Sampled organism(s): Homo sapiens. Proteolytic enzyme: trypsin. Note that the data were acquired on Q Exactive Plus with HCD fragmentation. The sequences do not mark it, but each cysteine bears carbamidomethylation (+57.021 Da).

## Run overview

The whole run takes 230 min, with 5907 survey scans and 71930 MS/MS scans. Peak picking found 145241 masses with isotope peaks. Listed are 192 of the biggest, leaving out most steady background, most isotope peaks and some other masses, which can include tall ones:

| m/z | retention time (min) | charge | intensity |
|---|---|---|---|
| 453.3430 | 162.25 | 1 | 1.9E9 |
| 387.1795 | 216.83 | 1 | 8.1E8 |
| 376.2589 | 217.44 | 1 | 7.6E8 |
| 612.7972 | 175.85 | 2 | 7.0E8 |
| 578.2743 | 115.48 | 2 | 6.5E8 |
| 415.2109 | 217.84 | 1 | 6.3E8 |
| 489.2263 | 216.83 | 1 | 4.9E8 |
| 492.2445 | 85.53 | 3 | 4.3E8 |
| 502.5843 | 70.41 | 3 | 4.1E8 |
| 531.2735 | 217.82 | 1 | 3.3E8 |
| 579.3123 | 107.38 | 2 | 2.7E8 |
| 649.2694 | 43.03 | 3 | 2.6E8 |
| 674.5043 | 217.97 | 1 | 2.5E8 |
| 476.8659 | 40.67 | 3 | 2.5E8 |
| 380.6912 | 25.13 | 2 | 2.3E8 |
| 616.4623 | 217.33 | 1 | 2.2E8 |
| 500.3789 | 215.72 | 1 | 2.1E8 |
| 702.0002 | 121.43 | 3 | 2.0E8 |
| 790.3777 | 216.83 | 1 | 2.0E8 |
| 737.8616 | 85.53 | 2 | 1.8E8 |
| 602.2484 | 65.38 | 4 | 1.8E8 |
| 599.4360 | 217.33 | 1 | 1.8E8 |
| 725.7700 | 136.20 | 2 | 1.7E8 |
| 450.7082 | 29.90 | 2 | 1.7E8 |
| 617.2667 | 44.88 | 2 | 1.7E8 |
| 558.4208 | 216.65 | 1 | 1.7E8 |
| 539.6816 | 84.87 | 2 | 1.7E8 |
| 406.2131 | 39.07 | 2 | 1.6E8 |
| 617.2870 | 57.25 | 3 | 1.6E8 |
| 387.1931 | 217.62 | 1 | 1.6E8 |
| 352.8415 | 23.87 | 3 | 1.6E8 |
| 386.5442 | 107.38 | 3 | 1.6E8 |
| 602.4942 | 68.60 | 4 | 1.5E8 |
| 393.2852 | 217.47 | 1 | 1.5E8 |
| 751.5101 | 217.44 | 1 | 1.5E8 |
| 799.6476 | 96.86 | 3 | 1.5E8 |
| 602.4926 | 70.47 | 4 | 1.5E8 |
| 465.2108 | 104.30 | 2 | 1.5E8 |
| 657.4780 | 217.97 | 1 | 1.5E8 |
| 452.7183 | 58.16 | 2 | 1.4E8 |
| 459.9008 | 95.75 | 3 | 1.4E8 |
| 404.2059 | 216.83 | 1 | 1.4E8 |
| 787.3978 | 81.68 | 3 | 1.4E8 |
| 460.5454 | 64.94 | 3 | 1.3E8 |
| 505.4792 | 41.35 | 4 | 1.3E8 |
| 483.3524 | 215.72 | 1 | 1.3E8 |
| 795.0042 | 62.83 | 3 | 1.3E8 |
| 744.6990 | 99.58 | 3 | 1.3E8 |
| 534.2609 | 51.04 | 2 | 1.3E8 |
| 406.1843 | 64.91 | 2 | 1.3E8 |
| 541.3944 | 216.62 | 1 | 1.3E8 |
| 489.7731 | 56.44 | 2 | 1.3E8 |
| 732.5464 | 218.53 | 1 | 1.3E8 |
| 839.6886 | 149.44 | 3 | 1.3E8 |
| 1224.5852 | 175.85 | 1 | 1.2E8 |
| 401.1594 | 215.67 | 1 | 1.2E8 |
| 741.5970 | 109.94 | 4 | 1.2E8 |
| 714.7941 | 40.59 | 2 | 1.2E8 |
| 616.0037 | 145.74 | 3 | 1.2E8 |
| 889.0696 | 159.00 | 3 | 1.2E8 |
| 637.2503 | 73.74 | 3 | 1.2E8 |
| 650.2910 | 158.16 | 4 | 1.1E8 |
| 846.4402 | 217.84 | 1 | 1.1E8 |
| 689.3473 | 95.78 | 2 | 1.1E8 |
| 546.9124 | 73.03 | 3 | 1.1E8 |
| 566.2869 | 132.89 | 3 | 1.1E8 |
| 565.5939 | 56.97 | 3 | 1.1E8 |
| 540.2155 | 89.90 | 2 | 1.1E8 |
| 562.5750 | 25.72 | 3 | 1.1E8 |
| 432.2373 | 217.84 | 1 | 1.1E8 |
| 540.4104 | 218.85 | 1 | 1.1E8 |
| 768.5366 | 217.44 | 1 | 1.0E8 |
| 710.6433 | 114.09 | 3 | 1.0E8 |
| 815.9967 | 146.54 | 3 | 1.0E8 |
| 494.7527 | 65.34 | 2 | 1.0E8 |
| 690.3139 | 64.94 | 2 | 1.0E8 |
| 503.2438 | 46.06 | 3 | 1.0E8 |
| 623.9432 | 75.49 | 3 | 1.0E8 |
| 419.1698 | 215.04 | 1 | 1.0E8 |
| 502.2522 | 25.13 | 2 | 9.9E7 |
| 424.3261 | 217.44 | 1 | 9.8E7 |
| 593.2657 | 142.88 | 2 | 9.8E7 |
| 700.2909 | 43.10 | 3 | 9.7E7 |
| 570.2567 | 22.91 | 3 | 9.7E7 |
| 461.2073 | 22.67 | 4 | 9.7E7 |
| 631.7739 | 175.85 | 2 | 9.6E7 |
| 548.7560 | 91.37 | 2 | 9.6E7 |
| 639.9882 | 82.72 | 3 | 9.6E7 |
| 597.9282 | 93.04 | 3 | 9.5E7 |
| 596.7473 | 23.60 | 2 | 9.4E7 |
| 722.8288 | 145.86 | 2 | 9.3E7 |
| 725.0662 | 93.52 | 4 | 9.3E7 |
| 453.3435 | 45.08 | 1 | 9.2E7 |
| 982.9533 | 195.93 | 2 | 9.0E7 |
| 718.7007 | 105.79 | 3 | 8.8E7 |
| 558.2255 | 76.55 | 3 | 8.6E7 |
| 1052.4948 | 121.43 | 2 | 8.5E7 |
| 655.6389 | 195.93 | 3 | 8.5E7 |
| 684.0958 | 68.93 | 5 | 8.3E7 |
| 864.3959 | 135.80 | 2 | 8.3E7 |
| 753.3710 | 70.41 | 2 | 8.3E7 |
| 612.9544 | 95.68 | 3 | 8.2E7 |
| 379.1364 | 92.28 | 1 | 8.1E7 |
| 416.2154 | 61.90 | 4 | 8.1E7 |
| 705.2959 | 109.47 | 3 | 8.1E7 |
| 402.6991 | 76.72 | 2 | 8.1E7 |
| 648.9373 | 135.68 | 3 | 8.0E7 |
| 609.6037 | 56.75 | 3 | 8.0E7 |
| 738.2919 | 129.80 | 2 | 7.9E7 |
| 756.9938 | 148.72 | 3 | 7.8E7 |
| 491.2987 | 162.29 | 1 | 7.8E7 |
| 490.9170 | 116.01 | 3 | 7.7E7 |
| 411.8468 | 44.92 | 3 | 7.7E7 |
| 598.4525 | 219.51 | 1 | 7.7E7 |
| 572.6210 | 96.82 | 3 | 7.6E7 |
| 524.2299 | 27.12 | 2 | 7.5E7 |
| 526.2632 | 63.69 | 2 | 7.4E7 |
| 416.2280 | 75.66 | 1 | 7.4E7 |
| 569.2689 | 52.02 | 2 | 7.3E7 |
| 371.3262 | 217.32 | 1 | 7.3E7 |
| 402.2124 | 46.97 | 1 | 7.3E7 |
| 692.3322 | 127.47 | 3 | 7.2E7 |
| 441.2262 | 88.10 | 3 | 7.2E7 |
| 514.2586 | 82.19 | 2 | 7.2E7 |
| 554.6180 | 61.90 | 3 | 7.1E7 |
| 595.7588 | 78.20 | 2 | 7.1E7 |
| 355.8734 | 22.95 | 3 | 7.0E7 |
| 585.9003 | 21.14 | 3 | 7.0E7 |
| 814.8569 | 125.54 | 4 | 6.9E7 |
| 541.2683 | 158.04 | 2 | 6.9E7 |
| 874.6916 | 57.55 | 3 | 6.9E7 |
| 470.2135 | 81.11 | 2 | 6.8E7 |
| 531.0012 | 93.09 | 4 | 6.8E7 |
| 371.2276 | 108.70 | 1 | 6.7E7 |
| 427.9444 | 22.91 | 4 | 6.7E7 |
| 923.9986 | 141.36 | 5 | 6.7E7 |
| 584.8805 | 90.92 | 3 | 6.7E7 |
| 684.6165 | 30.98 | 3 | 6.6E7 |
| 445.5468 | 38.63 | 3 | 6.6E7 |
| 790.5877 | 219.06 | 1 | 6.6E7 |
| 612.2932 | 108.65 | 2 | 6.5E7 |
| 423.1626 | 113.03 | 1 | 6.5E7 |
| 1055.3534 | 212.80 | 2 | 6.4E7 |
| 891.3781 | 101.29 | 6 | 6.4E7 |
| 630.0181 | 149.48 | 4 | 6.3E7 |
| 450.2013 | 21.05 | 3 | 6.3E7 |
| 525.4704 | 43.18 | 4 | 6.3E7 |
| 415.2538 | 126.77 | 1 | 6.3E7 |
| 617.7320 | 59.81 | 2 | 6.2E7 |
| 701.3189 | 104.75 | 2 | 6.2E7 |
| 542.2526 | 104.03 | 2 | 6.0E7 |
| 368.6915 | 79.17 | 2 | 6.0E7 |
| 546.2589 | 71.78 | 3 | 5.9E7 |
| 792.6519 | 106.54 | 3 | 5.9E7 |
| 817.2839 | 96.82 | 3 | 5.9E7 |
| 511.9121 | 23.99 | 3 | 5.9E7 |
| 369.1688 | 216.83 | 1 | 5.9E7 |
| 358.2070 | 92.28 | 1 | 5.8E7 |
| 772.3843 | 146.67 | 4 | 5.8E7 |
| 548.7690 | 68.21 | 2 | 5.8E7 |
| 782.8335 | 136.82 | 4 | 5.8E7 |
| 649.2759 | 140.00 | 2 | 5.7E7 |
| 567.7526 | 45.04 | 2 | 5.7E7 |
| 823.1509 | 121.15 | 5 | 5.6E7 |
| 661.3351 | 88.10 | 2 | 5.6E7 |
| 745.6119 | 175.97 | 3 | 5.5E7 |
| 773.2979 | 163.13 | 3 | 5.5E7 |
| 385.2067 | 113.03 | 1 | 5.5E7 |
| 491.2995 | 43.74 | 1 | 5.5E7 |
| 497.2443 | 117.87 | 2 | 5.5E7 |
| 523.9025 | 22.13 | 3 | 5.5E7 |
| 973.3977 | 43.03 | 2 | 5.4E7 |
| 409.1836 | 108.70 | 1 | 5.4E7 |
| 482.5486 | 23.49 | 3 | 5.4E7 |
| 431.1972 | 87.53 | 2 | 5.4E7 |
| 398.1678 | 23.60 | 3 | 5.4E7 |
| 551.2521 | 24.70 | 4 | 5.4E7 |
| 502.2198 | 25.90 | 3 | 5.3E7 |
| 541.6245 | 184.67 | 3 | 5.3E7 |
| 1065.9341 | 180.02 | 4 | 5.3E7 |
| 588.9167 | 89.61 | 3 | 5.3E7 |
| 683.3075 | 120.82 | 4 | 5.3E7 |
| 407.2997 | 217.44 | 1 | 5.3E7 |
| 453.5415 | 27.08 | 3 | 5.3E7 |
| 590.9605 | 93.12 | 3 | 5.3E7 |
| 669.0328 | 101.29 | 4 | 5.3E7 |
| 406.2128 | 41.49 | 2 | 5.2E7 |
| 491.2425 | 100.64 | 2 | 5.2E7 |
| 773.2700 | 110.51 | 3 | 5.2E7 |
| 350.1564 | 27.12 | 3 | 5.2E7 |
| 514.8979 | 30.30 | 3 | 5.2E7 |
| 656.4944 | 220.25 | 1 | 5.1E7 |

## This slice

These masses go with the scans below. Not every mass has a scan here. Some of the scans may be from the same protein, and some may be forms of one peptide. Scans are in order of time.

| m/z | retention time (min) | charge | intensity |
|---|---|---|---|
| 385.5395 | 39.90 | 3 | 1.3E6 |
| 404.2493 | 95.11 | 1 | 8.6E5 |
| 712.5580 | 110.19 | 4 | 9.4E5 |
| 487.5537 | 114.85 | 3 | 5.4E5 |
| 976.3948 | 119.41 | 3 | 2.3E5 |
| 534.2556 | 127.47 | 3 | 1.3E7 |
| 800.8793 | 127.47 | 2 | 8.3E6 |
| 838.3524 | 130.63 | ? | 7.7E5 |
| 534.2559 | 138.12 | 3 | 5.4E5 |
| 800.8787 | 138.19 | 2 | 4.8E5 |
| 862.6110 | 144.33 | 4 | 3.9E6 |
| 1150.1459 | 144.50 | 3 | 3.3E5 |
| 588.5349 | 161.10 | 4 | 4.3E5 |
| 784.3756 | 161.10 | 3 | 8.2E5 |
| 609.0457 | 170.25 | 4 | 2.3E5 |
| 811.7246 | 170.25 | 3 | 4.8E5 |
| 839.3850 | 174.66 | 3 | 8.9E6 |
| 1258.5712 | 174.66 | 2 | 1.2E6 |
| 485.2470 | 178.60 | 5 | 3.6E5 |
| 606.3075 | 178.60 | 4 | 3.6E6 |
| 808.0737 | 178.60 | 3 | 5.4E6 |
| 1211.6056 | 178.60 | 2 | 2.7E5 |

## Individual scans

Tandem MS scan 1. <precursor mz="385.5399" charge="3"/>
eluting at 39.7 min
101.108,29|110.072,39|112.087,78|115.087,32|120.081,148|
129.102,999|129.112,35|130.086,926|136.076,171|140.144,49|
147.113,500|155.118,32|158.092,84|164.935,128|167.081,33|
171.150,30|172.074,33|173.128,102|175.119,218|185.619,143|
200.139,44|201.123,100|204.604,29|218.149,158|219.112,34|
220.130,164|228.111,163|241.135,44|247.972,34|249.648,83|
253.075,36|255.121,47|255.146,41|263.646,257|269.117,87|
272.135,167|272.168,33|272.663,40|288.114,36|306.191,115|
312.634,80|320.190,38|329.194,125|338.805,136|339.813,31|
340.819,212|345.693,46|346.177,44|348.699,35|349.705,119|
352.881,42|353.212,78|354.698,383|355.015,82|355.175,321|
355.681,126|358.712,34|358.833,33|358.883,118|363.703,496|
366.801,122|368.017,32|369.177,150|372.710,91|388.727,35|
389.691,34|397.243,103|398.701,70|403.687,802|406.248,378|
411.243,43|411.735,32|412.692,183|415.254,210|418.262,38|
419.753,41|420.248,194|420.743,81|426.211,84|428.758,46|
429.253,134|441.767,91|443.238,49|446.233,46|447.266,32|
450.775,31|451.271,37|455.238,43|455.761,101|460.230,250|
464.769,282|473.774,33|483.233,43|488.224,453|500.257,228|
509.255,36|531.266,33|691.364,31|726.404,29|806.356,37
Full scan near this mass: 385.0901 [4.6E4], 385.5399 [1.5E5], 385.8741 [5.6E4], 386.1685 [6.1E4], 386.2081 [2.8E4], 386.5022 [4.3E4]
Peak assignments: 101.108 is immonium K | 112.087 is immonium R-NH3 | 129.102 is y1-H2O+ | 129.112 is a1+ | 130.086 is y1-NH3+ | 147.113 is y1+ | 185.619 is b3++ | 200.139 is y2-H2O+ | 201.123 is y2-NH3+ | 218.149 is y2+ | 220.130 is b4-H3PO4++ | 263.646 is b5-H3PO4++ | 269.117 is b4++ | 312.634 is b5++ | 320.190 is b6-H3PO4++ | 352.881 is precursor-H3PO4+++ | 363.703 is b7-H3PO4++ | 369.177 is b6++ | 403.687 is b7-H2O++ | 412.692 is b7++ | 418.262 is y4+ | 420.248 is b8-H3PO4++ | 455.761 is b9-H3PO4++ | 460.230 is b8-H2O++ | 726.404 is b7-H3PO4+
What it could be:
1) RGRS[Phospho]SLSLAK 95%
Source protein: Rho guanine nucleotide exchange factor 2 (ARHGEF2, Q92974)

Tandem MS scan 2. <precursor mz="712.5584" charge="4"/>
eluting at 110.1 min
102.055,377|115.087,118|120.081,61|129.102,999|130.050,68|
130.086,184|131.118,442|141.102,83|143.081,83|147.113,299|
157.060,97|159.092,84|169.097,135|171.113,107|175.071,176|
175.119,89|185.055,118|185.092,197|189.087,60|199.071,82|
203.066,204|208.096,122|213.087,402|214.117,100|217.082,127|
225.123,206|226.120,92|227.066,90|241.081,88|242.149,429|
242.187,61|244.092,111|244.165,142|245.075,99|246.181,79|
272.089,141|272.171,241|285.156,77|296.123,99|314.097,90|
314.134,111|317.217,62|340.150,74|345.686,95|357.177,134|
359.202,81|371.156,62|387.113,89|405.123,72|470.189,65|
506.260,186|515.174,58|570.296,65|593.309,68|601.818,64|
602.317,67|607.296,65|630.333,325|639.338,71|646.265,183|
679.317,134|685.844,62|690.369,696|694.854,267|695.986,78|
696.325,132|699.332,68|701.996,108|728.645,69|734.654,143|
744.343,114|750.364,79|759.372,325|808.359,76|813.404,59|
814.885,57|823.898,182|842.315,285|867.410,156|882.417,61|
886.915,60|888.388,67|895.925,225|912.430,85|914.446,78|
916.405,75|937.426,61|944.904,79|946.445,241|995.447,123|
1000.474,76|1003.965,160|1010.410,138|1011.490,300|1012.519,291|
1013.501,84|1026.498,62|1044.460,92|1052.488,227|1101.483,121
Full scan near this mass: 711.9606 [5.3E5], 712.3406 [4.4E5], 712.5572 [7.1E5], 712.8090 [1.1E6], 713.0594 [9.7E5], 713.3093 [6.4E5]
Peak assignments: 102.055 is immonium E | 175.119 is y1+ | 225.123 is b2-NH3+ | 242.149 is b2+ | 272.171 is y2+ | 296.123 is internal PDT-H2O | 314.134 is internal PDT | 340.150 is b3-NH3+ | 345.686 is y6++ | 357.177 is b3+ | 359.202 is y3+ | 371.156 is internal PDTG | 405.123 is internal DSSD | 593.309 is y5+ | 601.818 is y11-H3PO4++ | 602.317 is y11-H3PO4++ isotope | 607.296 is y10++ | 630.333 is y12-H3PO4++ | 646.265 is b6+ | 679.317 is y12++ | 690.369 is y6+ | 694.854 is y13-H3PO4++ | 734.654 is y20+++ | 759.372 is y14-H3PO4++ | 808.359 is y14++ | 823.898 is y15-H3PO4++ | 867.410 is y16-H3PO4++ | 895.925 is y17-H3PO4++ | 916.405 is y16++ | 944.904 is y17++ | 946.445 is y18-H3PO4++ | 995.447 is y18++ | 1003.965 is y19-H3PO4++ | 1052.488 is y20-H3PO4++ | 1101.483 is y20++
What it could be:
1) LQDSSDPDTGSEEEGSSRLS[Phospho]PPHSPR 70%
2) LQDSSDPDTGSEEEGSS[Phospho]RLSPPHSPR 25%
3) LQDSSDPDTGSEEEGS[Phospho]SRLSPPHSPR 5%
Source protein: Rho guanine nucleotide exchange factor 2 (ARHGEF2, Q92974)

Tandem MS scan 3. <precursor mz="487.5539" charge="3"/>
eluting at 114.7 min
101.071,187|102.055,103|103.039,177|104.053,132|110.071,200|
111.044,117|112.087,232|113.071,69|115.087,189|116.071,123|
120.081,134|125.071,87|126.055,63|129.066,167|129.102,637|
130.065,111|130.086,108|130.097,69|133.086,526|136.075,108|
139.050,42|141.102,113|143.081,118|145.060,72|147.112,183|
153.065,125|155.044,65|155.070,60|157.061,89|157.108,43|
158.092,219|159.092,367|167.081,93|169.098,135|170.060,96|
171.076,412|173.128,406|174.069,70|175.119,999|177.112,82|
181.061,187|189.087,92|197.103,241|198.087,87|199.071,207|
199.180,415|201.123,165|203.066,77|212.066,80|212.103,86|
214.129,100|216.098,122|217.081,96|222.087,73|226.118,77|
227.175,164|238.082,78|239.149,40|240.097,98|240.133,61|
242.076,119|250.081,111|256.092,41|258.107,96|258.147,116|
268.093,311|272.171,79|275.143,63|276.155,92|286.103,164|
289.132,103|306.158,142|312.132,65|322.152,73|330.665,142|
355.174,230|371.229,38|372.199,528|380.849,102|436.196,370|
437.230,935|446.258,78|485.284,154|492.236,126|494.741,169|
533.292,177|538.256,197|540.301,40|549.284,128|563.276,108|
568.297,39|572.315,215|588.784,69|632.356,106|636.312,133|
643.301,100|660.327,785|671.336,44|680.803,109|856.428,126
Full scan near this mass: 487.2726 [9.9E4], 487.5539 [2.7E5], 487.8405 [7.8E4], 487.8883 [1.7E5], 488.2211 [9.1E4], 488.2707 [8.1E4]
Peak assignments: 101.071 is immonium Q | 104.053 is immonium M | 112.087 is immonium R-NH3 | 153.065 is y2-NH3++ | 157.108 is y1-H2O+ | 158.092 is y1-NH3+ | 175.119 is y1+ | 199.180 is a2+ | 227.175 is b2+ | 275.143 is y4++ | 322.152 is y2+ | 372.199 is y3-CH4SO+ | 436.196 is y3+ | 485.284 is y4-CH4SO+ | 549.284 is y4+ | 572.315 is y5-CH4SO+ | 636.312 is y5+
What it could be:
1) ILSQS[Phospho]TDSLNM[Oxidation]R 50%
2) ILSQST[Phospho]DSLNM[Oxidation]R 30%
3) ILS[Phospho]QSTDSLNM[Oxidation]R 20%
Source protein: Rho guanine nucleotide exchange factor 2 (ARHGEF2, Q92974)

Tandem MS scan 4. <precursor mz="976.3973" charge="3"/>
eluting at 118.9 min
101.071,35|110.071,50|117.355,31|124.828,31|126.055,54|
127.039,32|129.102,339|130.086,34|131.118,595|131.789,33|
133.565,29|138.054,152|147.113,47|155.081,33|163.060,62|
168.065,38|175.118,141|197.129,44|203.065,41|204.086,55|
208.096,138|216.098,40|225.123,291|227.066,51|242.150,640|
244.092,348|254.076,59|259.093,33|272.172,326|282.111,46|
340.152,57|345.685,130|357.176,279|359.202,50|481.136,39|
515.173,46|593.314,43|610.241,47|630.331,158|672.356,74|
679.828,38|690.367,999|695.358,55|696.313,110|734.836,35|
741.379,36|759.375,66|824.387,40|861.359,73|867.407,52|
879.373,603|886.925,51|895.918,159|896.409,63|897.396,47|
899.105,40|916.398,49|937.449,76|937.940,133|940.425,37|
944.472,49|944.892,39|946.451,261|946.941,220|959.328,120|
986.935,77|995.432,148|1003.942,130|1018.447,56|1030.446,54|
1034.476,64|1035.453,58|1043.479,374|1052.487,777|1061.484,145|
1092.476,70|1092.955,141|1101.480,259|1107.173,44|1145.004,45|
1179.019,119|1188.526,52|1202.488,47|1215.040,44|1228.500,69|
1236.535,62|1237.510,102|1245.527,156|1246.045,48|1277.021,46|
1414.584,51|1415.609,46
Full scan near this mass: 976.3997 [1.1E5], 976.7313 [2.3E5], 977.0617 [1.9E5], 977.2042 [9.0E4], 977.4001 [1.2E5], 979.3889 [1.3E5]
Peak assignments: 101.071 is immonium Q | 110.071 is immonium H | 175.118 is y1+ | 203.065 is internal SD | 216.098 is internal QD-CO | 225.123 is b2-NH3+ | 242.150 is b2+ | 244.092 is internal QD | 259.093 is internal EE | 272.172 is y2+ | 340.152 is b3-NH3+ | 345.685 is y6++ | 357.176 is b3+ | 359.202 is y3+ | 593.314 is y5+ | 630.331 is y12-H3PO4++ | 672.356 is y6-H2O+ | 690.367 is y6+ | 734.836 is y13-H2O++ | 867.407 is y16-H3PO4++ | 895.918 is y17-H3PO4++ | 916.398 is y16++ | 946.451 is y18-H3PO4++ | 995.432 is y18++ | 1052.487 is y20-H3PO4++ | 1092.476 is y20-H2O++ | 1092.955 is y20-NH3++ | 1101.480 is y20++ | 1202.488 is y22++
What it could be:
1) LQDS[Phospho]SDPDTGSEEEGSSRLS[Phospho]PPHSPR 40%
2) LQDS[Phospho]SDPDTGSEEEGS[Phospho]SRLSPPHSPR 15%
3) LQDS[Phospho]SDPDTGSEEEGSS[Phospho]RLSPPHSPR 15%
4) LQDSS[Phospho]DPDTGSEEEGSSRLS[Phospho]PPHSPR 15%
Source protein: Rho guanine nucleotide exchange factor 2 (ARHGEF2, Q92974)

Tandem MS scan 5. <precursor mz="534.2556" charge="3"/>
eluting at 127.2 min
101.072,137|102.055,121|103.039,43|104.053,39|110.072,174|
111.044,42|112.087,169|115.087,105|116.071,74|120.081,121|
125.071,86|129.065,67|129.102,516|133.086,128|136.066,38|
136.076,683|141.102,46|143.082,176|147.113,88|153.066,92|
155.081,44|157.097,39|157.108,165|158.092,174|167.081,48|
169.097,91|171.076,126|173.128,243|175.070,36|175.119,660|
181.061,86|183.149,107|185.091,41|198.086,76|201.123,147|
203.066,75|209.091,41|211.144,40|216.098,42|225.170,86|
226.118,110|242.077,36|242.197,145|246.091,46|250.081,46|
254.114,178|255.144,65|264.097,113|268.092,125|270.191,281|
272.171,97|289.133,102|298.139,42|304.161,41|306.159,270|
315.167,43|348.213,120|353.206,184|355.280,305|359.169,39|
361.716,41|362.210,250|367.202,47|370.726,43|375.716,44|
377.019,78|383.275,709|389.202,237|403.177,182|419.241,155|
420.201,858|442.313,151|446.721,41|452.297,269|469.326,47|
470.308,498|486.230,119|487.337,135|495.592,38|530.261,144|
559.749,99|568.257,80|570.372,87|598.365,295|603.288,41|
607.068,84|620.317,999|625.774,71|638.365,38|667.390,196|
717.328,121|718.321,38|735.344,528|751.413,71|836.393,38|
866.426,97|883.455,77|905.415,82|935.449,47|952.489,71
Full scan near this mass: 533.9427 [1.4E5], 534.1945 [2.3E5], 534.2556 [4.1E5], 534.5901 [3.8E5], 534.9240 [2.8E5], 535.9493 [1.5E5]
Peak assignments: 101.072 is immonium Q | 104.053 is immonium M | 112.087 is immonium R-NH3 | 157.108 is y1-H2O+ | 158.092 is y1-NH3+ | 173.128 is internal LS-CO | 175.070 is internal DS-CO | 175.119 is y1+ | 198.086 is internal SQ-H2O | 201.123 is internal LS | 203.066 is internal DS | 216.098 is internal SQ | 242.197 is a2+ | 246.091 is internal NM | 270.191 is b2+ | 289.133 is y2-NH3+ | 306.159 is y2+ | 315.167 is internal SLN | 355.280 is a3+ | 359.169 is y6-H2O++ | 383.275 is b3+ | 403.177 is y3-NH3+ | 420.201 is y3+ | 442.313 is a4+ | 452.297 is b4-H2O+ | 470.308 is b4+ | 570.372 is a5+ | 598.365 is b5+ | 603.288 is y5-NH3+ | 620.317 is y5+ | 667.390 is b6-H3PO4+ | 717.328 is y6-H2O+ | 718.321 is y6-NH3+ | 735.344 is y6+ | 836.393 is y7+ | 883.455 is b8-H3PO4+ | 905.415 is y8-H3PO4+
What it could be:
1) RILSQS[Phospho]TDSLNMR 98%
Source protein: Rho guanine nucleotide exchange factor 2 (ARHGEF2, Q92974)

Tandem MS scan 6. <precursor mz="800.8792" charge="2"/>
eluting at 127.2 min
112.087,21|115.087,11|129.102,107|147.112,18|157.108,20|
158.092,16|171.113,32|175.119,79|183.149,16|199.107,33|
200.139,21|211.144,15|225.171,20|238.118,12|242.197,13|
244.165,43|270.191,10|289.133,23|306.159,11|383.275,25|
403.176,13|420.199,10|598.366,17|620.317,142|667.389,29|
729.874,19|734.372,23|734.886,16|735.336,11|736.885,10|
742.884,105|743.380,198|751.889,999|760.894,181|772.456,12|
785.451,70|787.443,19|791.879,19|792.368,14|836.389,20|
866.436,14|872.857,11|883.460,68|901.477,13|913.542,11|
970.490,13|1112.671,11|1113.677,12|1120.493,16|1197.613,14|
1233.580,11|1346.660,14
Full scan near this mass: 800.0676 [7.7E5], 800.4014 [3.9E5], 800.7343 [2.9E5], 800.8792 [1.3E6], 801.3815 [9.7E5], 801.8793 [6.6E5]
Same neutral mass as scan 5, in a different charge state and at about the same time. Shared peaks include scan 5's b3+, b5+, y1+, y2+, y3+, y5+, y6+ and y7+.
Peak assignments: 112.087 is immonium R-NH3 | 157.108 is y1-H2O+ | 158.092 is y1-NH3+ | 175.119 is y1+ | 242.197 is a2+ | 270.191 is b2+ | 289.133 is y2-NH3+ | 306.159 is y2+ | 383.275 is b3+ | 403.176 is y3-NH3+ | 420.199 is y3+ | 598.366 is b5+ | 620.317 is y5+ | 667.389 is b6-H3PO4+ | 735.336 is y6+ | 751.889 is precursor-H3PO4++ | 791.879 is precursor-H2O++ | 792.368 is precursor-NH3++ | 836.389 is y7+ | 883.460 is b8-H3PO4+ | 970.490 is b9-H3PO4+ | 1120.493 is y10-H3PO4+ | 1197.613 is b11-H3PO4+ | 1233.580 is y11-H3PO4+ | 1346.660 is y12-H3PO4+
What it could be:
1) RILSQS[Phospho]TDSLNMR 95%
Source protein: Rho guanine nucleotide exchange factor 2 (ARHGEF2, Q92974)

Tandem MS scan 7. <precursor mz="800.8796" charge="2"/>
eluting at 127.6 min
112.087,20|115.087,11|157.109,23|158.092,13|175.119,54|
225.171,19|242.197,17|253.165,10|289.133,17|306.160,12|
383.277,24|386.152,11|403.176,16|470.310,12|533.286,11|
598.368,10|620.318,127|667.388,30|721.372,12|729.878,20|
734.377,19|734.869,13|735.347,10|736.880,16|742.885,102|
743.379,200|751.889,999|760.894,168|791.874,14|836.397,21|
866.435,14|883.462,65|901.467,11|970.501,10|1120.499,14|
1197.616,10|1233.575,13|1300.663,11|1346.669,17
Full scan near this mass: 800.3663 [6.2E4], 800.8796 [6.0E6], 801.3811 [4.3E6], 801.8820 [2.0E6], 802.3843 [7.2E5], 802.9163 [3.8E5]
Same neutral mass as scan 5, at another charge and at about the same time. Shared peaks include that scan's b3+, b4+, b5+, y1+, y2+, y5+, y6+ and y7+.
Peak assignments: 112.087 is immonium R-NH3 | 157.109 is y1-H2O+ | 158.092 is y1-NH3+ | 175.119 is y1+ | 242.197 is a2+ | 253.165 is b2-NH3+ | 289.133 is y2-NH3+ | 306.160 is y2+ | 383.277 is b3+ | 403.176 is y3-NH3+ | 470.310 is b4+ | 533.286 is y4+ | 598.368 is b5+ | 620.318 is y5+ | 667.388 is b6-H3PO4+ | 735.347 is y6+ | 751.889 is precursor-H3PO4++ | 791.874 is precursor-H2O++ | 836.397 is y7+ | 883.462 is b8-H3PO4+ | 970.501 is b9-H3PO4+ | 1120.499 is y10-H3PO4+ | 1197.616 is b11-H3PO4+ | 1346.669 is y12-H3PO4+
What it could be:
1) RILSQS[Phospho]TDSLNMR 98%
Source protein: Rho guanine nucleotide exchange factor 2 (ARHGEF2, Q92974)

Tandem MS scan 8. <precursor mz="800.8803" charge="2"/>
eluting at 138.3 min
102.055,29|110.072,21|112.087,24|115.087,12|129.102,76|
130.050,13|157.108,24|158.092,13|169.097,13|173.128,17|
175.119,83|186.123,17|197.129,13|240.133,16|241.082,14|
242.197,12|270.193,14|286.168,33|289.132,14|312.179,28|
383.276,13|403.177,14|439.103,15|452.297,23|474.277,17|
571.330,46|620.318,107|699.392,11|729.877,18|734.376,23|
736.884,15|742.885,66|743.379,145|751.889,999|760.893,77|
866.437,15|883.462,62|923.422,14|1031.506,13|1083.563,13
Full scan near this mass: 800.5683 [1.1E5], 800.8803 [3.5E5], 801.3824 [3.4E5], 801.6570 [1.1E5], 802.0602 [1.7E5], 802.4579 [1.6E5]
Same neutral mass as scan 5, at another charge, but 11 min later. A modification may sit on another residue here, which would move the fragments between the two sites. Shared peaks include that scan's b2+, b3+, y1+ and y5+.
Peak assignments: 112.087 is immonium R-NH3 | 157.108 is y1-H2O+ | 158.092 is y1-NH3+ | 175.119 is y1+ | 242.197 is a2+ | 270.193 is b2+ | 289.132 is y2-NH3+ | 383.276 is b3+ | 403.177 is y3-NH3+ | 452.297 is b4-H3PO4+ | 620.318 is y5+ | 751.889 is precursor-H3PO4++ | 883.462 is b8-H3PO4+ | 923.422 is y8+
What it could be:
1) RILS[Phospho]QSTDSLNMR 95%
Source protein: Rho guanine nucleotide exchange factor 2 (ARHGEF2, Q92974)

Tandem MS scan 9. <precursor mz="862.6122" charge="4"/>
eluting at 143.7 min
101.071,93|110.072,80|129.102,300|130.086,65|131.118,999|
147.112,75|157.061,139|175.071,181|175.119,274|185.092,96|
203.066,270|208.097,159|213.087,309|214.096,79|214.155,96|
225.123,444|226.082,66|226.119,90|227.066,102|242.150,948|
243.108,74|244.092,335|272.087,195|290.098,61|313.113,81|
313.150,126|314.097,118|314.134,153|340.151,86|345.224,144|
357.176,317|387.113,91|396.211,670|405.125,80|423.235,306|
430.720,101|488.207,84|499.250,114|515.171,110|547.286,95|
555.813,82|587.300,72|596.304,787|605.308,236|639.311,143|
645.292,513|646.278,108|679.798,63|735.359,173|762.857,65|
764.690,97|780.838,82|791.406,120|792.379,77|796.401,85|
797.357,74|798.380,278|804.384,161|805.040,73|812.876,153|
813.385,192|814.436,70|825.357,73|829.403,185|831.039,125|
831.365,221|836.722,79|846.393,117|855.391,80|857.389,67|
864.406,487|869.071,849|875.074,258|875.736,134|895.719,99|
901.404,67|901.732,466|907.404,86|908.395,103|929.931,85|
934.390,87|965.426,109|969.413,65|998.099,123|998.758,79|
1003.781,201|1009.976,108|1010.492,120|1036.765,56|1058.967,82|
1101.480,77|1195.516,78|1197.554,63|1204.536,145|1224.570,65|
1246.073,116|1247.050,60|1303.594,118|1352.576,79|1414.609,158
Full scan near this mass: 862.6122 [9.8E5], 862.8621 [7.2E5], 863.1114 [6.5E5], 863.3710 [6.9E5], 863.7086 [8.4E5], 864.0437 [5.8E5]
Peak assignments: 101.071 is immonium Q | 110.072 is immonium H | 175.119 is y1+ | 214.155 is a2+ | 225.123 is b2-NH3+ | 242.150 is b2+ | 272.087 is internal DSS-H2O | 290.098 is internal DSS | 314.134 is internal PDT | 340.151 is b3-NH3+ | 357.176 is b3+ | 396.211 is y6++ | 405.125 is internal DSSD | 423.235 is y3+ | 430.720 is y7-H3PO4++ | 499.250 is y8-H3PO4++ | 596.304 is y10-H3PO4++ | 645.292 is y10++ | 679.798 is y11-H3PO4++ | 929.931 is y16-H3PO4++ | 934.390 is y24+++
What it could be:
1) LQDSSDPDTGSEEEGSSRLS[Phospho]PPHS[Phospho]PRDFTR picked at isotope +1 75%
2) LQDSSDPDTGSEEEGS[Phospho]SRLSPPHS[Phospho]PRDFTR picked at isotope +1 10%
3) LQDSSDPDTGSEEEGSS[Phospho]RLSPPHS[Phospho]PRDFTR picked at isotope +1 10%
Source protein: Rho guanine nucleotide exchange factor 2 (ARHGEF2, Q92974)

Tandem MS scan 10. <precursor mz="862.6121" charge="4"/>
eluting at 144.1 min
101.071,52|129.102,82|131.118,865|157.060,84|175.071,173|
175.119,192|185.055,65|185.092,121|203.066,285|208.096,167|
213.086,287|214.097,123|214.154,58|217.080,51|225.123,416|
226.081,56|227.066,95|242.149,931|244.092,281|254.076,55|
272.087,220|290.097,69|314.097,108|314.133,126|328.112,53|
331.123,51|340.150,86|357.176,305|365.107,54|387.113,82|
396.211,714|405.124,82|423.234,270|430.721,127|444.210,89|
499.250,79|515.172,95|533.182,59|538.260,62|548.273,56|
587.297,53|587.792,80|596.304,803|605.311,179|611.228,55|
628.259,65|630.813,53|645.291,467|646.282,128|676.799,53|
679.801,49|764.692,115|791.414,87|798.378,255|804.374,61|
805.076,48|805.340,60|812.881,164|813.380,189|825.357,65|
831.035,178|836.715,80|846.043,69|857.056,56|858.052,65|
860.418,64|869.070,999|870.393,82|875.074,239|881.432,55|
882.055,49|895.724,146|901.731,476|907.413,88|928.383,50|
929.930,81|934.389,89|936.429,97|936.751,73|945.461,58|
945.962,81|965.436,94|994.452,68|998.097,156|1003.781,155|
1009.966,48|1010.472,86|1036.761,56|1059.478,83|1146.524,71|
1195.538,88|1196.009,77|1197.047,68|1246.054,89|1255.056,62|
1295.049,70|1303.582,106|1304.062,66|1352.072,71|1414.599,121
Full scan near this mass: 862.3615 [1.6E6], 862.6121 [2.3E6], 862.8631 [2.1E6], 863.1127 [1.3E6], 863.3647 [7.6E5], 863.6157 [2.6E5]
Peak assignments: 101.071 is immonium Q | 175.119 is y1+ | 214.154 is a2+ | 225.123 is b2-NH3+ | 242.149 is b2+ | 272.087 is internal DSS-H2O | 290.097 is internal DSS | 314.133 is internal PDT | 328.112 is internal DPD | 331.123 is internal QDS | 340.150 is b3-NH3+ | 357.176 is b3+ | 396.211 is y6++ | 405.124 is internal DSSD | 423.234 is y3+ | 430.721 is y7-H3PO4++ | 444.210 is b4+ | 499.250 is y8-H3PO4++ | 538.260 is y4+ | 596.304 is y10-H3PO4++ | 628.259 is b6-H2O+ | 645.291 is y10++ | 679.801 is y11-H3PO4++ | 791.414 is y6+ | 929.930 is y16-H3PO4++ | 934.389 is y24+++ | 994.452 is y17-H3PO4++ | 1196.009 is b23-H3PO4++ | 1246.054 is y22-H3PO4++ | 1295.049 is y22++
What it could be:
1) LQDSSDPDTGSEEEGSSRLS[Phospho]PPHS[Phospho]PRDFTR picked at isotope +1 85%
2) LQDSSDPDTGSEEEGS[Phospho]SRLSPPHS[Phospho]PRDFTR picked at isotope +1 5%
3) LQDSSDPDTGSEEEGSS[Phospho]RLSPPHS[Phospho]PRDFTR picked at isotope +1 5%
Source protein: Rho guanine nucleotide exchange factor 2 (ARHGEF2, Q92974)

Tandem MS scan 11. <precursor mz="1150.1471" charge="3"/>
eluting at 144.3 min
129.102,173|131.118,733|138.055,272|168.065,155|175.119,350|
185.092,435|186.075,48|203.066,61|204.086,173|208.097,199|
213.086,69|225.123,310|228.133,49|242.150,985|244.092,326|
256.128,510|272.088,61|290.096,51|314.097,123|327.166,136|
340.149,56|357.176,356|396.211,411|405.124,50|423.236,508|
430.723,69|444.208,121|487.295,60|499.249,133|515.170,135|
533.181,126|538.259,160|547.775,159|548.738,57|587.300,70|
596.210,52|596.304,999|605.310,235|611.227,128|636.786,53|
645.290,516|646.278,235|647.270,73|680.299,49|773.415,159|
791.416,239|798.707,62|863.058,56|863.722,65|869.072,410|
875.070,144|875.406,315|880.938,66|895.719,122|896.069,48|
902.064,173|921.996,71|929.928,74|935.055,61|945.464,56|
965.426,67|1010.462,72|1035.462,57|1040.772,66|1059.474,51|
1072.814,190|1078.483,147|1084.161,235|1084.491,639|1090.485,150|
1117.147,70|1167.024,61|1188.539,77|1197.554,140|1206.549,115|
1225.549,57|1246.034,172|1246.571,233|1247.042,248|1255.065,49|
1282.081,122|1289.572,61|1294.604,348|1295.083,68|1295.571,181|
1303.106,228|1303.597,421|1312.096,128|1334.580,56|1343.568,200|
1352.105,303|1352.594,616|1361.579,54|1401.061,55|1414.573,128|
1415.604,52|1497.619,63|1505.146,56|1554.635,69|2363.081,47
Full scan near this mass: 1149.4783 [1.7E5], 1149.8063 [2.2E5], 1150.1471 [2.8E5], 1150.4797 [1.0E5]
Peak assignments: 175.119 is y1+ | 225.123 is b2-NH3+ | 242.150 is b2+ | 272.088 is internal DSS-H2O | 290.096 is internal DSS | 340.149 is b3-NH3+ | 357.176 is b3+ | 396.211 is y6++ | 405.124 is internal DSSD | 423.236 is y3+ | 430.723 is y7-H3PO4++ | 444.208 is b4+ | 499.249 is y8-H3PO4++ | 538.259 is y4+ | 547.775 is y9-H3PO4++ | 596.304 is y10-H3PO4++ | 636.786 is y10-NH3++ | 645.290 is y10++ | 773.415 is y6-H2O+ | 791.416 is y6+ | 929.928 is y16-H3PO4++ | 1167.024 is y20-H3PO4++ | 1246.034 is y22-H3PO4++ | 1289.572 is y10+ | 1352.105 is y24-H3PO4++ | 1401.061 is y24++
What it could be:
1) LQDSSDPDTGSEEEGSSRLS[Phospho]PPHS[Phospho]PRDFTR picked at isotope +2 80%
2) LQDSSDPDTGSEEEGS[Phospho]SRLSPPHS[Phospho]PRDFTR picked at isotope +2 10%
3) LQDSSDPDTGSEEEGSS[Phospho]RLSPPHS[Phospho]PRDFTR picked at isotope +2 5%
Source protein: Rho guanine nucleotide exchange factor 2 (ARHGEF2, Q92974)

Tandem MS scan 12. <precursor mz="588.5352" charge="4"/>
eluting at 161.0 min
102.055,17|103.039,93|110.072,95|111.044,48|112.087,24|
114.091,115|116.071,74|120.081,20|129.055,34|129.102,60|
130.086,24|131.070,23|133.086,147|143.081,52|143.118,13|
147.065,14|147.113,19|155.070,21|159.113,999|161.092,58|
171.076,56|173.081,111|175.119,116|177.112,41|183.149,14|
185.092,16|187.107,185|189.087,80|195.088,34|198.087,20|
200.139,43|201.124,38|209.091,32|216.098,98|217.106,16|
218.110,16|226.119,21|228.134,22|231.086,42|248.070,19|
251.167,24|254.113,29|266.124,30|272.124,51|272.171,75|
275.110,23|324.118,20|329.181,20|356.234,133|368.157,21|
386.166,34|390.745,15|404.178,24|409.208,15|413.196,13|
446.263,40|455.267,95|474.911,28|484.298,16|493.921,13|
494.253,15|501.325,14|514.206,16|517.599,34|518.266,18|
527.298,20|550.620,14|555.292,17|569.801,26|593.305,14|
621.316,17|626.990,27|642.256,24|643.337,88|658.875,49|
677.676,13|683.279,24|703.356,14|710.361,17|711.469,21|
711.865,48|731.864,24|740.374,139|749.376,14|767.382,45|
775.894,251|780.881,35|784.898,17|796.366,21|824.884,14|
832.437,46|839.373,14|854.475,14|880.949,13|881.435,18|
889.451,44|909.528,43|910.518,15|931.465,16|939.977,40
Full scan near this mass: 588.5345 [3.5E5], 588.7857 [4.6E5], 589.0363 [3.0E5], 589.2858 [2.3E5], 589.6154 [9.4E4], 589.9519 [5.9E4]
Peak assignments: 102.055 is immonium E | 110.072 is immonium H | 112.087 is immonium R-NH3 | 120.081 is immonium F | 159.113 is a2+ | 161.092 is internal ST-CO | 171.076 is internal ST-H2O | 175.119 is y1+ | 187.107 is b2+ | 189.087 is internal ST | 195.088 is internal GH | 198.087 is internal TN-H2O | 200.139 is internal NI-CO | 216.098 is internal TN | 228.134 is internal NI | 251.167 is y4++ | 266.124 is internal AGH | 329.181 is internal TNI | 356.234 is y6++ | 390.745 is y7-H3PO4++ | 404.178 is internal STTN | 413.196 is internal AGHF | 455.267 is y8-H3PO4++ | 484.298 is y4-NH3+ | 501.325 is y4+ | 514.206 is internal HFND | 569.801 is y10-H3PO4++ | 643.337 is y11-H3PO4++ | 703.356 is b7+ | 711.469 is y6+ | 711.865 is y12-H3PO4++ | 740.374 is y13-H3PO4++ | 775.894 is y14-H3PO4++ | 824.884 is y14++ | 832.437 is y15-H3PO4++ | 881.435 is y15++ | 889.451 is y16-H3PO4++ | 909.528 is y8-H3PO4+ | 939.977 is y17-H3PO4++
What it could be:
1) SVSTTNIAGHFNDES[Phospho]PLGLRR 99%
Source protein: Rho guanine nucleotide exchange factor 2 (ARHGEF2, Q92974)

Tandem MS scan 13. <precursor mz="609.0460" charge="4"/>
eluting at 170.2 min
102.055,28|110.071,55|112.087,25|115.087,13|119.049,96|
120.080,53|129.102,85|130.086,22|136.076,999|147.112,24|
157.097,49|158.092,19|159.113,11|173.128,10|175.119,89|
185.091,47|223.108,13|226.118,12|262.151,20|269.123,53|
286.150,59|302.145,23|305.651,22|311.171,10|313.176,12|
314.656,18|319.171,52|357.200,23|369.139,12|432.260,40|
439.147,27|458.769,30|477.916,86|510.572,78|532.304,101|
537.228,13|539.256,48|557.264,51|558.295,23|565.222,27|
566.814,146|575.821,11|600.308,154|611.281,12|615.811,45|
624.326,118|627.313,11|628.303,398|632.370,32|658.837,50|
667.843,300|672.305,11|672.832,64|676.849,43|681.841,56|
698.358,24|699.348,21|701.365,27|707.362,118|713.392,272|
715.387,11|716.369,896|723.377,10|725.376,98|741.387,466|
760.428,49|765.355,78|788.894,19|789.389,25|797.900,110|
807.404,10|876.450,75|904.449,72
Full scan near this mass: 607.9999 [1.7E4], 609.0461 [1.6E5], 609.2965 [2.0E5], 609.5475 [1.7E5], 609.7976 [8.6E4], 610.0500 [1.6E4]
Peak assignments: 102.055 is a1+ | 112.087 is immonium R-NH3 | 120.080 is immonium F | 136.076 is immonium Y | 157.097 is internal PS-CO | 158.092 is y1-NH3+ | 175.119 is y1+ | 185.091 is internal PS | 262.151 is y2+ | 269.123 is b2-NH3+ | 286.150 is b2+ | 302.145 is y3-NH3+ | 305.651 is b6-H2O++ | 314.656 is b6++ | 319.171 is y3+ | 432.260 is y4+ | 458.769 is y8++ | 510.572 is y13+++ | 532.304 is y9++ | 539.256 is b5-H2O+ | 557.264 is b5+ | 566.814 is y10-H3PO4++ | 600.308 is a6+ | 611.281 is b6-NH3+ | 624.326 is y11-H3PO4++ | 628.303 is b6+ | 632.370 is y6+ | 667.843 is y12-H3PO4++ | 713.392 is a7+ | 716.369 is y13-H3PO4++ | 723.377 is b7-H2O+ | 741.387 is b7+ | 760.428 is y7+ | 765.355 is y13++ | 797.900 is y14-H3PO4++ | 876.450 is a8+ | 904.449 is b8+
What it could be:
1) ERPSSAIYPSDS[Phospho]FRQSLLGSR 98%
Source protein: Rho guanine nucleotide exchange factor 2 (ARHGEF2, Q92974)

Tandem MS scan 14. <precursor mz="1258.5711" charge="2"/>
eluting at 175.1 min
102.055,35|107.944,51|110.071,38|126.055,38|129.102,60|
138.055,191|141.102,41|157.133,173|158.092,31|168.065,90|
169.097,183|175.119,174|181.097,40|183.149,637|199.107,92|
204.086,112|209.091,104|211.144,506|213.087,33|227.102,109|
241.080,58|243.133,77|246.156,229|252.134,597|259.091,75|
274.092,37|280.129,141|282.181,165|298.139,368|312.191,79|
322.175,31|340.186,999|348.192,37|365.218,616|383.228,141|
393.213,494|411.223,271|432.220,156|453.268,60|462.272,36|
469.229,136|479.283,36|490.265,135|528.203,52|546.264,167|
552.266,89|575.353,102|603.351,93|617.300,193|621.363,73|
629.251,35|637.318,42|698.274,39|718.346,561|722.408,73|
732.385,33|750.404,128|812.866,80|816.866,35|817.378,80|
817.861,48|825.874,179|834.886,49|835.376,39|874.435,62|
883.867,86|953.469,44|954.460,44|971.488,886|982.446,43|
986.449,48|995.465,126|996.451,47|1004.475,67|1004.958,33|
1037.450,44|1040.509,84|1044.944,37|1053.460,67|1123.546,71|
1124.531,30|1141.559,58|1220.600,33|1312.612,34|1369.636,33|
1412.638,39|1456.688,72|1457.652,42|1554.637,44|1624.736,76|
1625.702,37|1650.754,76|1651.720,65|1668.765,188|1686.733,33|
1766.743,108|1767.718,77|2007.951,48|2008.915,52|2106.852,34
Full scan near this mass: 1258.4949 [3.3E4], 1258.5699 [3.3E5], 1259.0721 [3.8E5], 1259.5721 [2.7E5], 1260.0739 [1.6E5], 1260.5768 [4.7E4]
Peak assignments: 102.055 is a1+ | 141.102 is internal PA-CO | 158.092 is y1-NH3+ | 169.097 is internal PA | 175.119 is y1+ | 183.149 is internal LP-CO | 199.107 is a2+ | 209.091 is b2-H2O+ | 211.144 is internal LP | 213.087 is internal PD | 227.102 is b2+ | 243.133 is internal LE | 246.156 is y2+ | 280.129 is b3-H2O+ | 282.181 is internal PAL | 298.139 is b3+ | 322.175 is internal PLE-H2O | 340.186 is internal PLE | 383.228 is a4+ | 393.213 is b4-H2O+ | 411.223 is b4+ | 432.220 is y4+ | 453.268 is internal LPLE | 490.265 is b5-H2O+ | 528.203 is internal PDSGGN | 546.264 is y5+ | 552.266 is internal PLEPD | 603.351 is b6-H2O+ | 617.300 is y6+ | 621.363 is b6+ | 718.346 is y7+ | 722.408 is a7+ | 732.385 is b7-H2O+ | 750.404 is b7+ | 834.886 is y18-H3PO4++ | 874.435 is y9+ | 883.867 is y18++ | 954.460 is y10-NH3+ | 971.488 is y10+ | 1004.475 is y21-H3PO4++ | 1040.509 is y11-H3PO4+ | 1044.944 is y21-NH3++ | 1053.460 is y21++ | 1141.559 is y12-H3PO4+ | 1312.612 is y14-H3PO4+ | 1369.636 is y15-H3PO4+ | 1456.688 is y16-H3PO4+ | 1668.765 is y18-H3PO4+ | 1766.743 is y18+ | 2007.951 is y21-H3PO4+
What it could be:
1) EPALPLEPDSGGNTS[Phospho]PGVTANGEAR 95%
Source protein: Rho guanine nucleotide exchange factor 2 (ARHGEF2, Q92974)

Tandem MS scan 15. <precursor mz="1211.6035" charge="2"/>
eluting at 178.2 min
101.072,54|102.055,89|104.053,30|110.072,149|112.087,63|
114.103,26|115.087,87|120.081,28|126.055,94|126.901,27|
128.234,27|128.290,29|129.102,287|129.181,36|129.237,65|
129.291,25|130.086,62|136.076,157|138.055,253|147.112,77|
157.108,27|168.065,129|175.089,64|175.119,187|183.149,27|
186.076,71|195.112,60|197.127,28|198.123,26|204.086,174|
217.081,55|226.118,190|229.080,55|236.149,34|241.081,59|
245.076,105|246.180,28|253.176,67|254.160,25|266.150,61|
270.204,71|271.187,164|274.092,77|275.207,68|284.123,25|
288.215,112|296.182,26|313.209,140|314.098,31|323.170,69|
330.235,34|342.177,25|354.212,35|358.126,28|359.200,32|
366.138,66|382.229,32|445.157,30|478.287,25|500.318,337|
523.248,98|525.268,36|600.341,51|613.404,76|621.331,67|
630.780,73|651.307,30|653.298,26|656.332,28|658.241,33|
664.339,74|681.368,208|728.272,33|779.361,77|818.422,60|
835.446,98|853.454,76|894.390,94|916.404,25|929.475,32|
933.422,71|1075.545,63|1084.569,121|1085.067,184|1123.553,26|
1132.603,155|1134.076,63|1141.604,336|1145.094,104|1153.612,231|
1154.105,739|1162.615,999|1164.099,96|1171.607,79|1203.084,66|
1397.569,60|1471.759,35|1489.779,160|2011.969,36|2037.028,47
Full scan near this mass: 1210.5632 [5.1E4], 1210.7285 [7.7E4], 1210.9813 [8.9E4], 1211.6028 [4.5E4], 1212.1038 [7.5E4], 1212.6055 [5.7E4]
Peak assignments: 101.072 is immonium Q | 112.087 is immonium R-NH3 | 120.081 is immonium F | 136.076 is immonium Y | 157.108 is y1-H2O+ | 175.119 is y1+ | 226.118 is internal PAG | 296.182 is b2-NH3+ | 313.209 is b2+ | 323.170 is internal PPQ | 342.177 is y3-NH3+ | 359.200 is y3+ | 382.229 is b3-H3PO4+ | 525.268 is internal PAGDAL | 664.339 is y6-NH3+ | 681.368 is y6+ | 835.446 is b8-H3PO4+ | 916.404 is b8-NH3+ | 933.422 is b8+ | 1084.569 is y20-H3PO4++ | 1085.067 is y20-H3PO4++ isotope | 1162.615 is precursor-H3PO4++ | 1203.084 is precursor-NH3++ | 1471.759 is y13-H2O+ | 1489.779 is y13+
What it could be:
1) RRS[Phospho]LPAGDALYLSFNPPQPSR 90%
Source protein: Rho guanine nucleotide exchange factor 2 (ARHGEF2, Q92974)

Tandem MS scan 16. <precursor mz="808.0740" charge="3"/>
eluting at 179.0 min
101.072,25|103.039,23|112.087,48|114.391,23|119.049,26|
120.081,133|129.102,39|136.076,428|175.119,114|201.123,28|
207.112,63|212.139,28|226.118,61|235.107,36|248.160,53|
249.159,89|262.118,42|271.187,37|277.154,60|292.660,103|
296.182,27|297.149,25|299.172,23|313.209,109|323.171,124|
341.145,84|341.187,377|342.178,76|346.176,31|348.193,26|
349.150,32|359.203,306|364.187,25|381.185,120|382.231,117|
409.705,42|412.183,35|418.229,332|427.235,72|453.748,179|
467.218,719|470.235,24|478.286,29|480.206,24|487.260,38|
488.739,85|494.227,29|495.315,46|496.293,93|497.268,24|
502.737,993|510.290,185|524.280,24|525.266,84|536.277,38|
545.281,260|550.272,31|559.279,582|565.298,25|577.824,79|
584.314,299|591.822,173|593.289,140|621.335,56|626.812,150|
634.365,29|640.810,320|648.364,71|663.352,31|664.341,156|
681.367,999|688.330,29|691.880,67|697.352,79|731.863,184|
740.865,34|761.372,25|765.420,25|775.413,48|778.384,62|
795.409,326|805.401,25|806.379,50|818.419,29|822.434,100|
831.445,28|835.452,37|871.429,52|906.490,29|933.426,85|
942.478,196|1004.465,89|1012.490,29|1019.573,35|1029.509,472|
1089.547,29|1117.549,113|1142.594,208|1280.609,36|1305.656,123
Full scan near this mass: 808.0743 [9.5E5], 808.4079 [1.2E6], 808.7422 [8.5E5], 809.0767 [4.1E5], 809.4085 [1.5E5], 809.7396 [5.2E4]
The same neutral mass as scan 15, at another charge. Recurring here: scan 15's b2+, b8+, y1+, y3+ and y6+.
Peak assignments: 101.072 is immonium Q | 112.087 is immonium R-NH3 | 120.081 is immonium F | 136.076 is immonium Y | 175.119 is y1+ | 201.123 is internal LS | 207.112 is internal SF-CO | 226.118 is internal PQ | 235.107 is internal SF | 248.160 is b4-H3PO4++ | 249.159 is internal LY-CO | 262.118 is internal FN | 277.154 is internal LY | 292.660 is y5++ | 296.182 is b2-NH3+ | 297.149 is b4++ | 313.209 is b2+ | 323.171 is internal PPQ | 341.145 is internal PAGD | 341.187 is y6++ | 342.178 is y3-NH3+ | 346.176 is internal YLS-H2O | 348.193 is internal ALY | 349.150 is internal SFN | 359.203 is y3+ | 364.187 is internal YLS | 382.231 is b3-H3PO4+ | 409.705 is b7++ | 412.183 is internal PAGDA | 418.229 is b8-H3PO4++ | 453.748 is b9-H3PO4++ | 467.218 is b8++ | 470.235 is y4-NH3+ | 480.206 is b3+ | 487.260 is y4+ | 494.227 is b9-NH3++ | 495.315 is b4-H3PO4+ | 502.737 is b9++ | 510.290 is b10-H3PO4++ | 525.266 is internal PAGDAL | 550.272 is b10-H2O++ | 559.279 is b10++ | 565.298 is a4+ | 584.314 is y5+ | 591.822 is b11-H3PO4++ | 593.289 is b4+ | 640.810 is b11++ | 648.364 is b12-H3PO4++ | 663.352 is y6-H2O+ | 664.341 is y6-NH3+ | 681.367 is y6+ | 691.880 is b13-H3PO4++ | 697.352 is b12++ | 731.863 is b13-H2O++ | 740.865 is b13++ | 765.420 is b14-H3PO4++ | 775.413 is precursor-H3PO4+++ | 778.384 is y7-NH3+ | 795.409 is y7+ | 805.401 is b14-H2O++ | 822.434 is b15-H3PO4++ | 835.452 is b8-H3PO4+ | 871.429 is b15++ | 906.490 is b9-H3PO4+ | 933.426 is b8+ | 942.478 is y8+ | 1004.465 is b9+ | 1012.490 is y9-NH3+ | 1019.573 is b10-H3PO4+ | 1029.509 is y9+ | 1089.547 is a10+ | 1117.549 is b10+ | 1142.594 is y10+ | 1280.609 is b11+ | 1305.656 is y11+
What it could be:
1) RRS[Phospho]LPAGDALYLSFNPPQPSR 99%
Source protein: Rho guanine nucleotide exchange factor 2 (ARHGEF2, Q92974)

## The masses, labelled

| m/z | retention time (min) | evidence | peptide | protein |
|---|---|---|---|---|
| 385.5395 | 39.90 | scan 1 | RGRS[Phospho]SLSLAK | ARHGEF2 |
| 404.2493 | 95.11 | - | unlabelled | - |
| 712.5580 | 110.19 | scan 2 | LQDSSDPDTGSEEEGSSRLS[Phospho]PPHSPR (site uncertain) | ARHGEF2 |
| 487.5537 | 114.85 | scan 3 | ILSQS[Phospho]TDSLNM[Oxidation]R (site uncertain) | ARHGEF2 |
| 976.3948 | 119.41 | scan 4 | LQDS[Phospho]SDPDTGSEEEGSSRLS[Phospho]PPHSPR (site uncertain) | ARHGEF2 |
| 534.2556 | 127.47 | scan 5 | RILSQS[Phospho]TDSLNMR | ARHGEF2 |
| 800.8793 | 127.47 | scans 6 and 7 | RILSQS[Phospho]TDSLNMR | ARHGEF2 |
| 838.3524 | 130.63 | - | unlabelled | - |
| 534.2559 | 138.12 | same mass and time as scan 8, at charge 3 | RILS[Phospho]QSTDSLNMR | ARHGEF2 |
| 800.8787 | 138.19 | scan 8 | RILS[Phospho]QSTDSLNMR | ARHGEF2 |
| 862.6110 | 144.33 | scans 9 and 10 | LQDSSDPDTGSEEEGSSRLS[Phospho]PPHS[Phospho]PRDFTR picked at isotope +1 (site uncertain) | ARHGEF2 |
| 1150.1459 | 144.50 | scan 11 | LQDSSDPDTGSEEEGSSRLS[Phospho]PPHS[Phospho]PRDFTR picked at isotope +2 (site uncertain) | ARHGEF2 |
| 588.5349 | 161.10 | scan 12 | SVSTTNIAGHFNDES[Phospho]PLGLRR | ARHGEF2 |
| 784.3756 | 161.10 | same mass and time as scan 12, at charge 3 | SVSTTNIAGHFNDES[Phospho]PLGLRR | ARHGEF2 |
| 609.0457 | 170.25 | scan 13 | ERPSSAIYPSDS[Phospho]FRQSLLGSR | ARHGEF2 |
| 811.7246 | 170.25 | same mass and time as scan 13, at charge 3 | ERPSSAIYPSDS[Phospho]FRQSLLGSR | ARHGEF2 |
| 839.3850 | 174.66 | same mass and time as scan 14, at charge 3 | EPALPLEPDSGGNTS[Phospho]PGVTANGEAR | ARHGEF2 |
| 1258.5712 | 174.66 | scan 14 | EPALPLEPDSGGNTS[Phospho]PGVTANGEAR | ARHGEF2 |
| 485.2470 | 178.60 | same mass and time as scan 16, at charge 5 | RRS[Phospho]LPAGDALYLSFNPPQPSR | ARHGEF2 |
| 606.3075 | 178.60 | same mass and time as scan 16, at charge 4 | RRS[Phospho]LPAGDALYLSFNPPQPSR | ARHGEF2 |
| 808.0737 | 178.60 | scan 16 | RRS[Phospho]LPAGDALYLSFNPPQPSR | ARHGEF2 |
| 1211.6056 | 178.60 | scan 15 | RRS[Phospho]LPAGDALYLSFNPPQPSR | ARHGEF2 |

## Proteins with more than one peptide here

- Scans 1, 2, 3, 4, 5, 6, 7, 8, 9, 10, 11, 12, 13, 14, 15 and 16: 9 peptides of Rho guanine nucleotide exchange factor 2 (ARHGEF2, Q92974). These scans cover residues 118-181, 682-706, 884-904 and 937-966 of its 986 residues.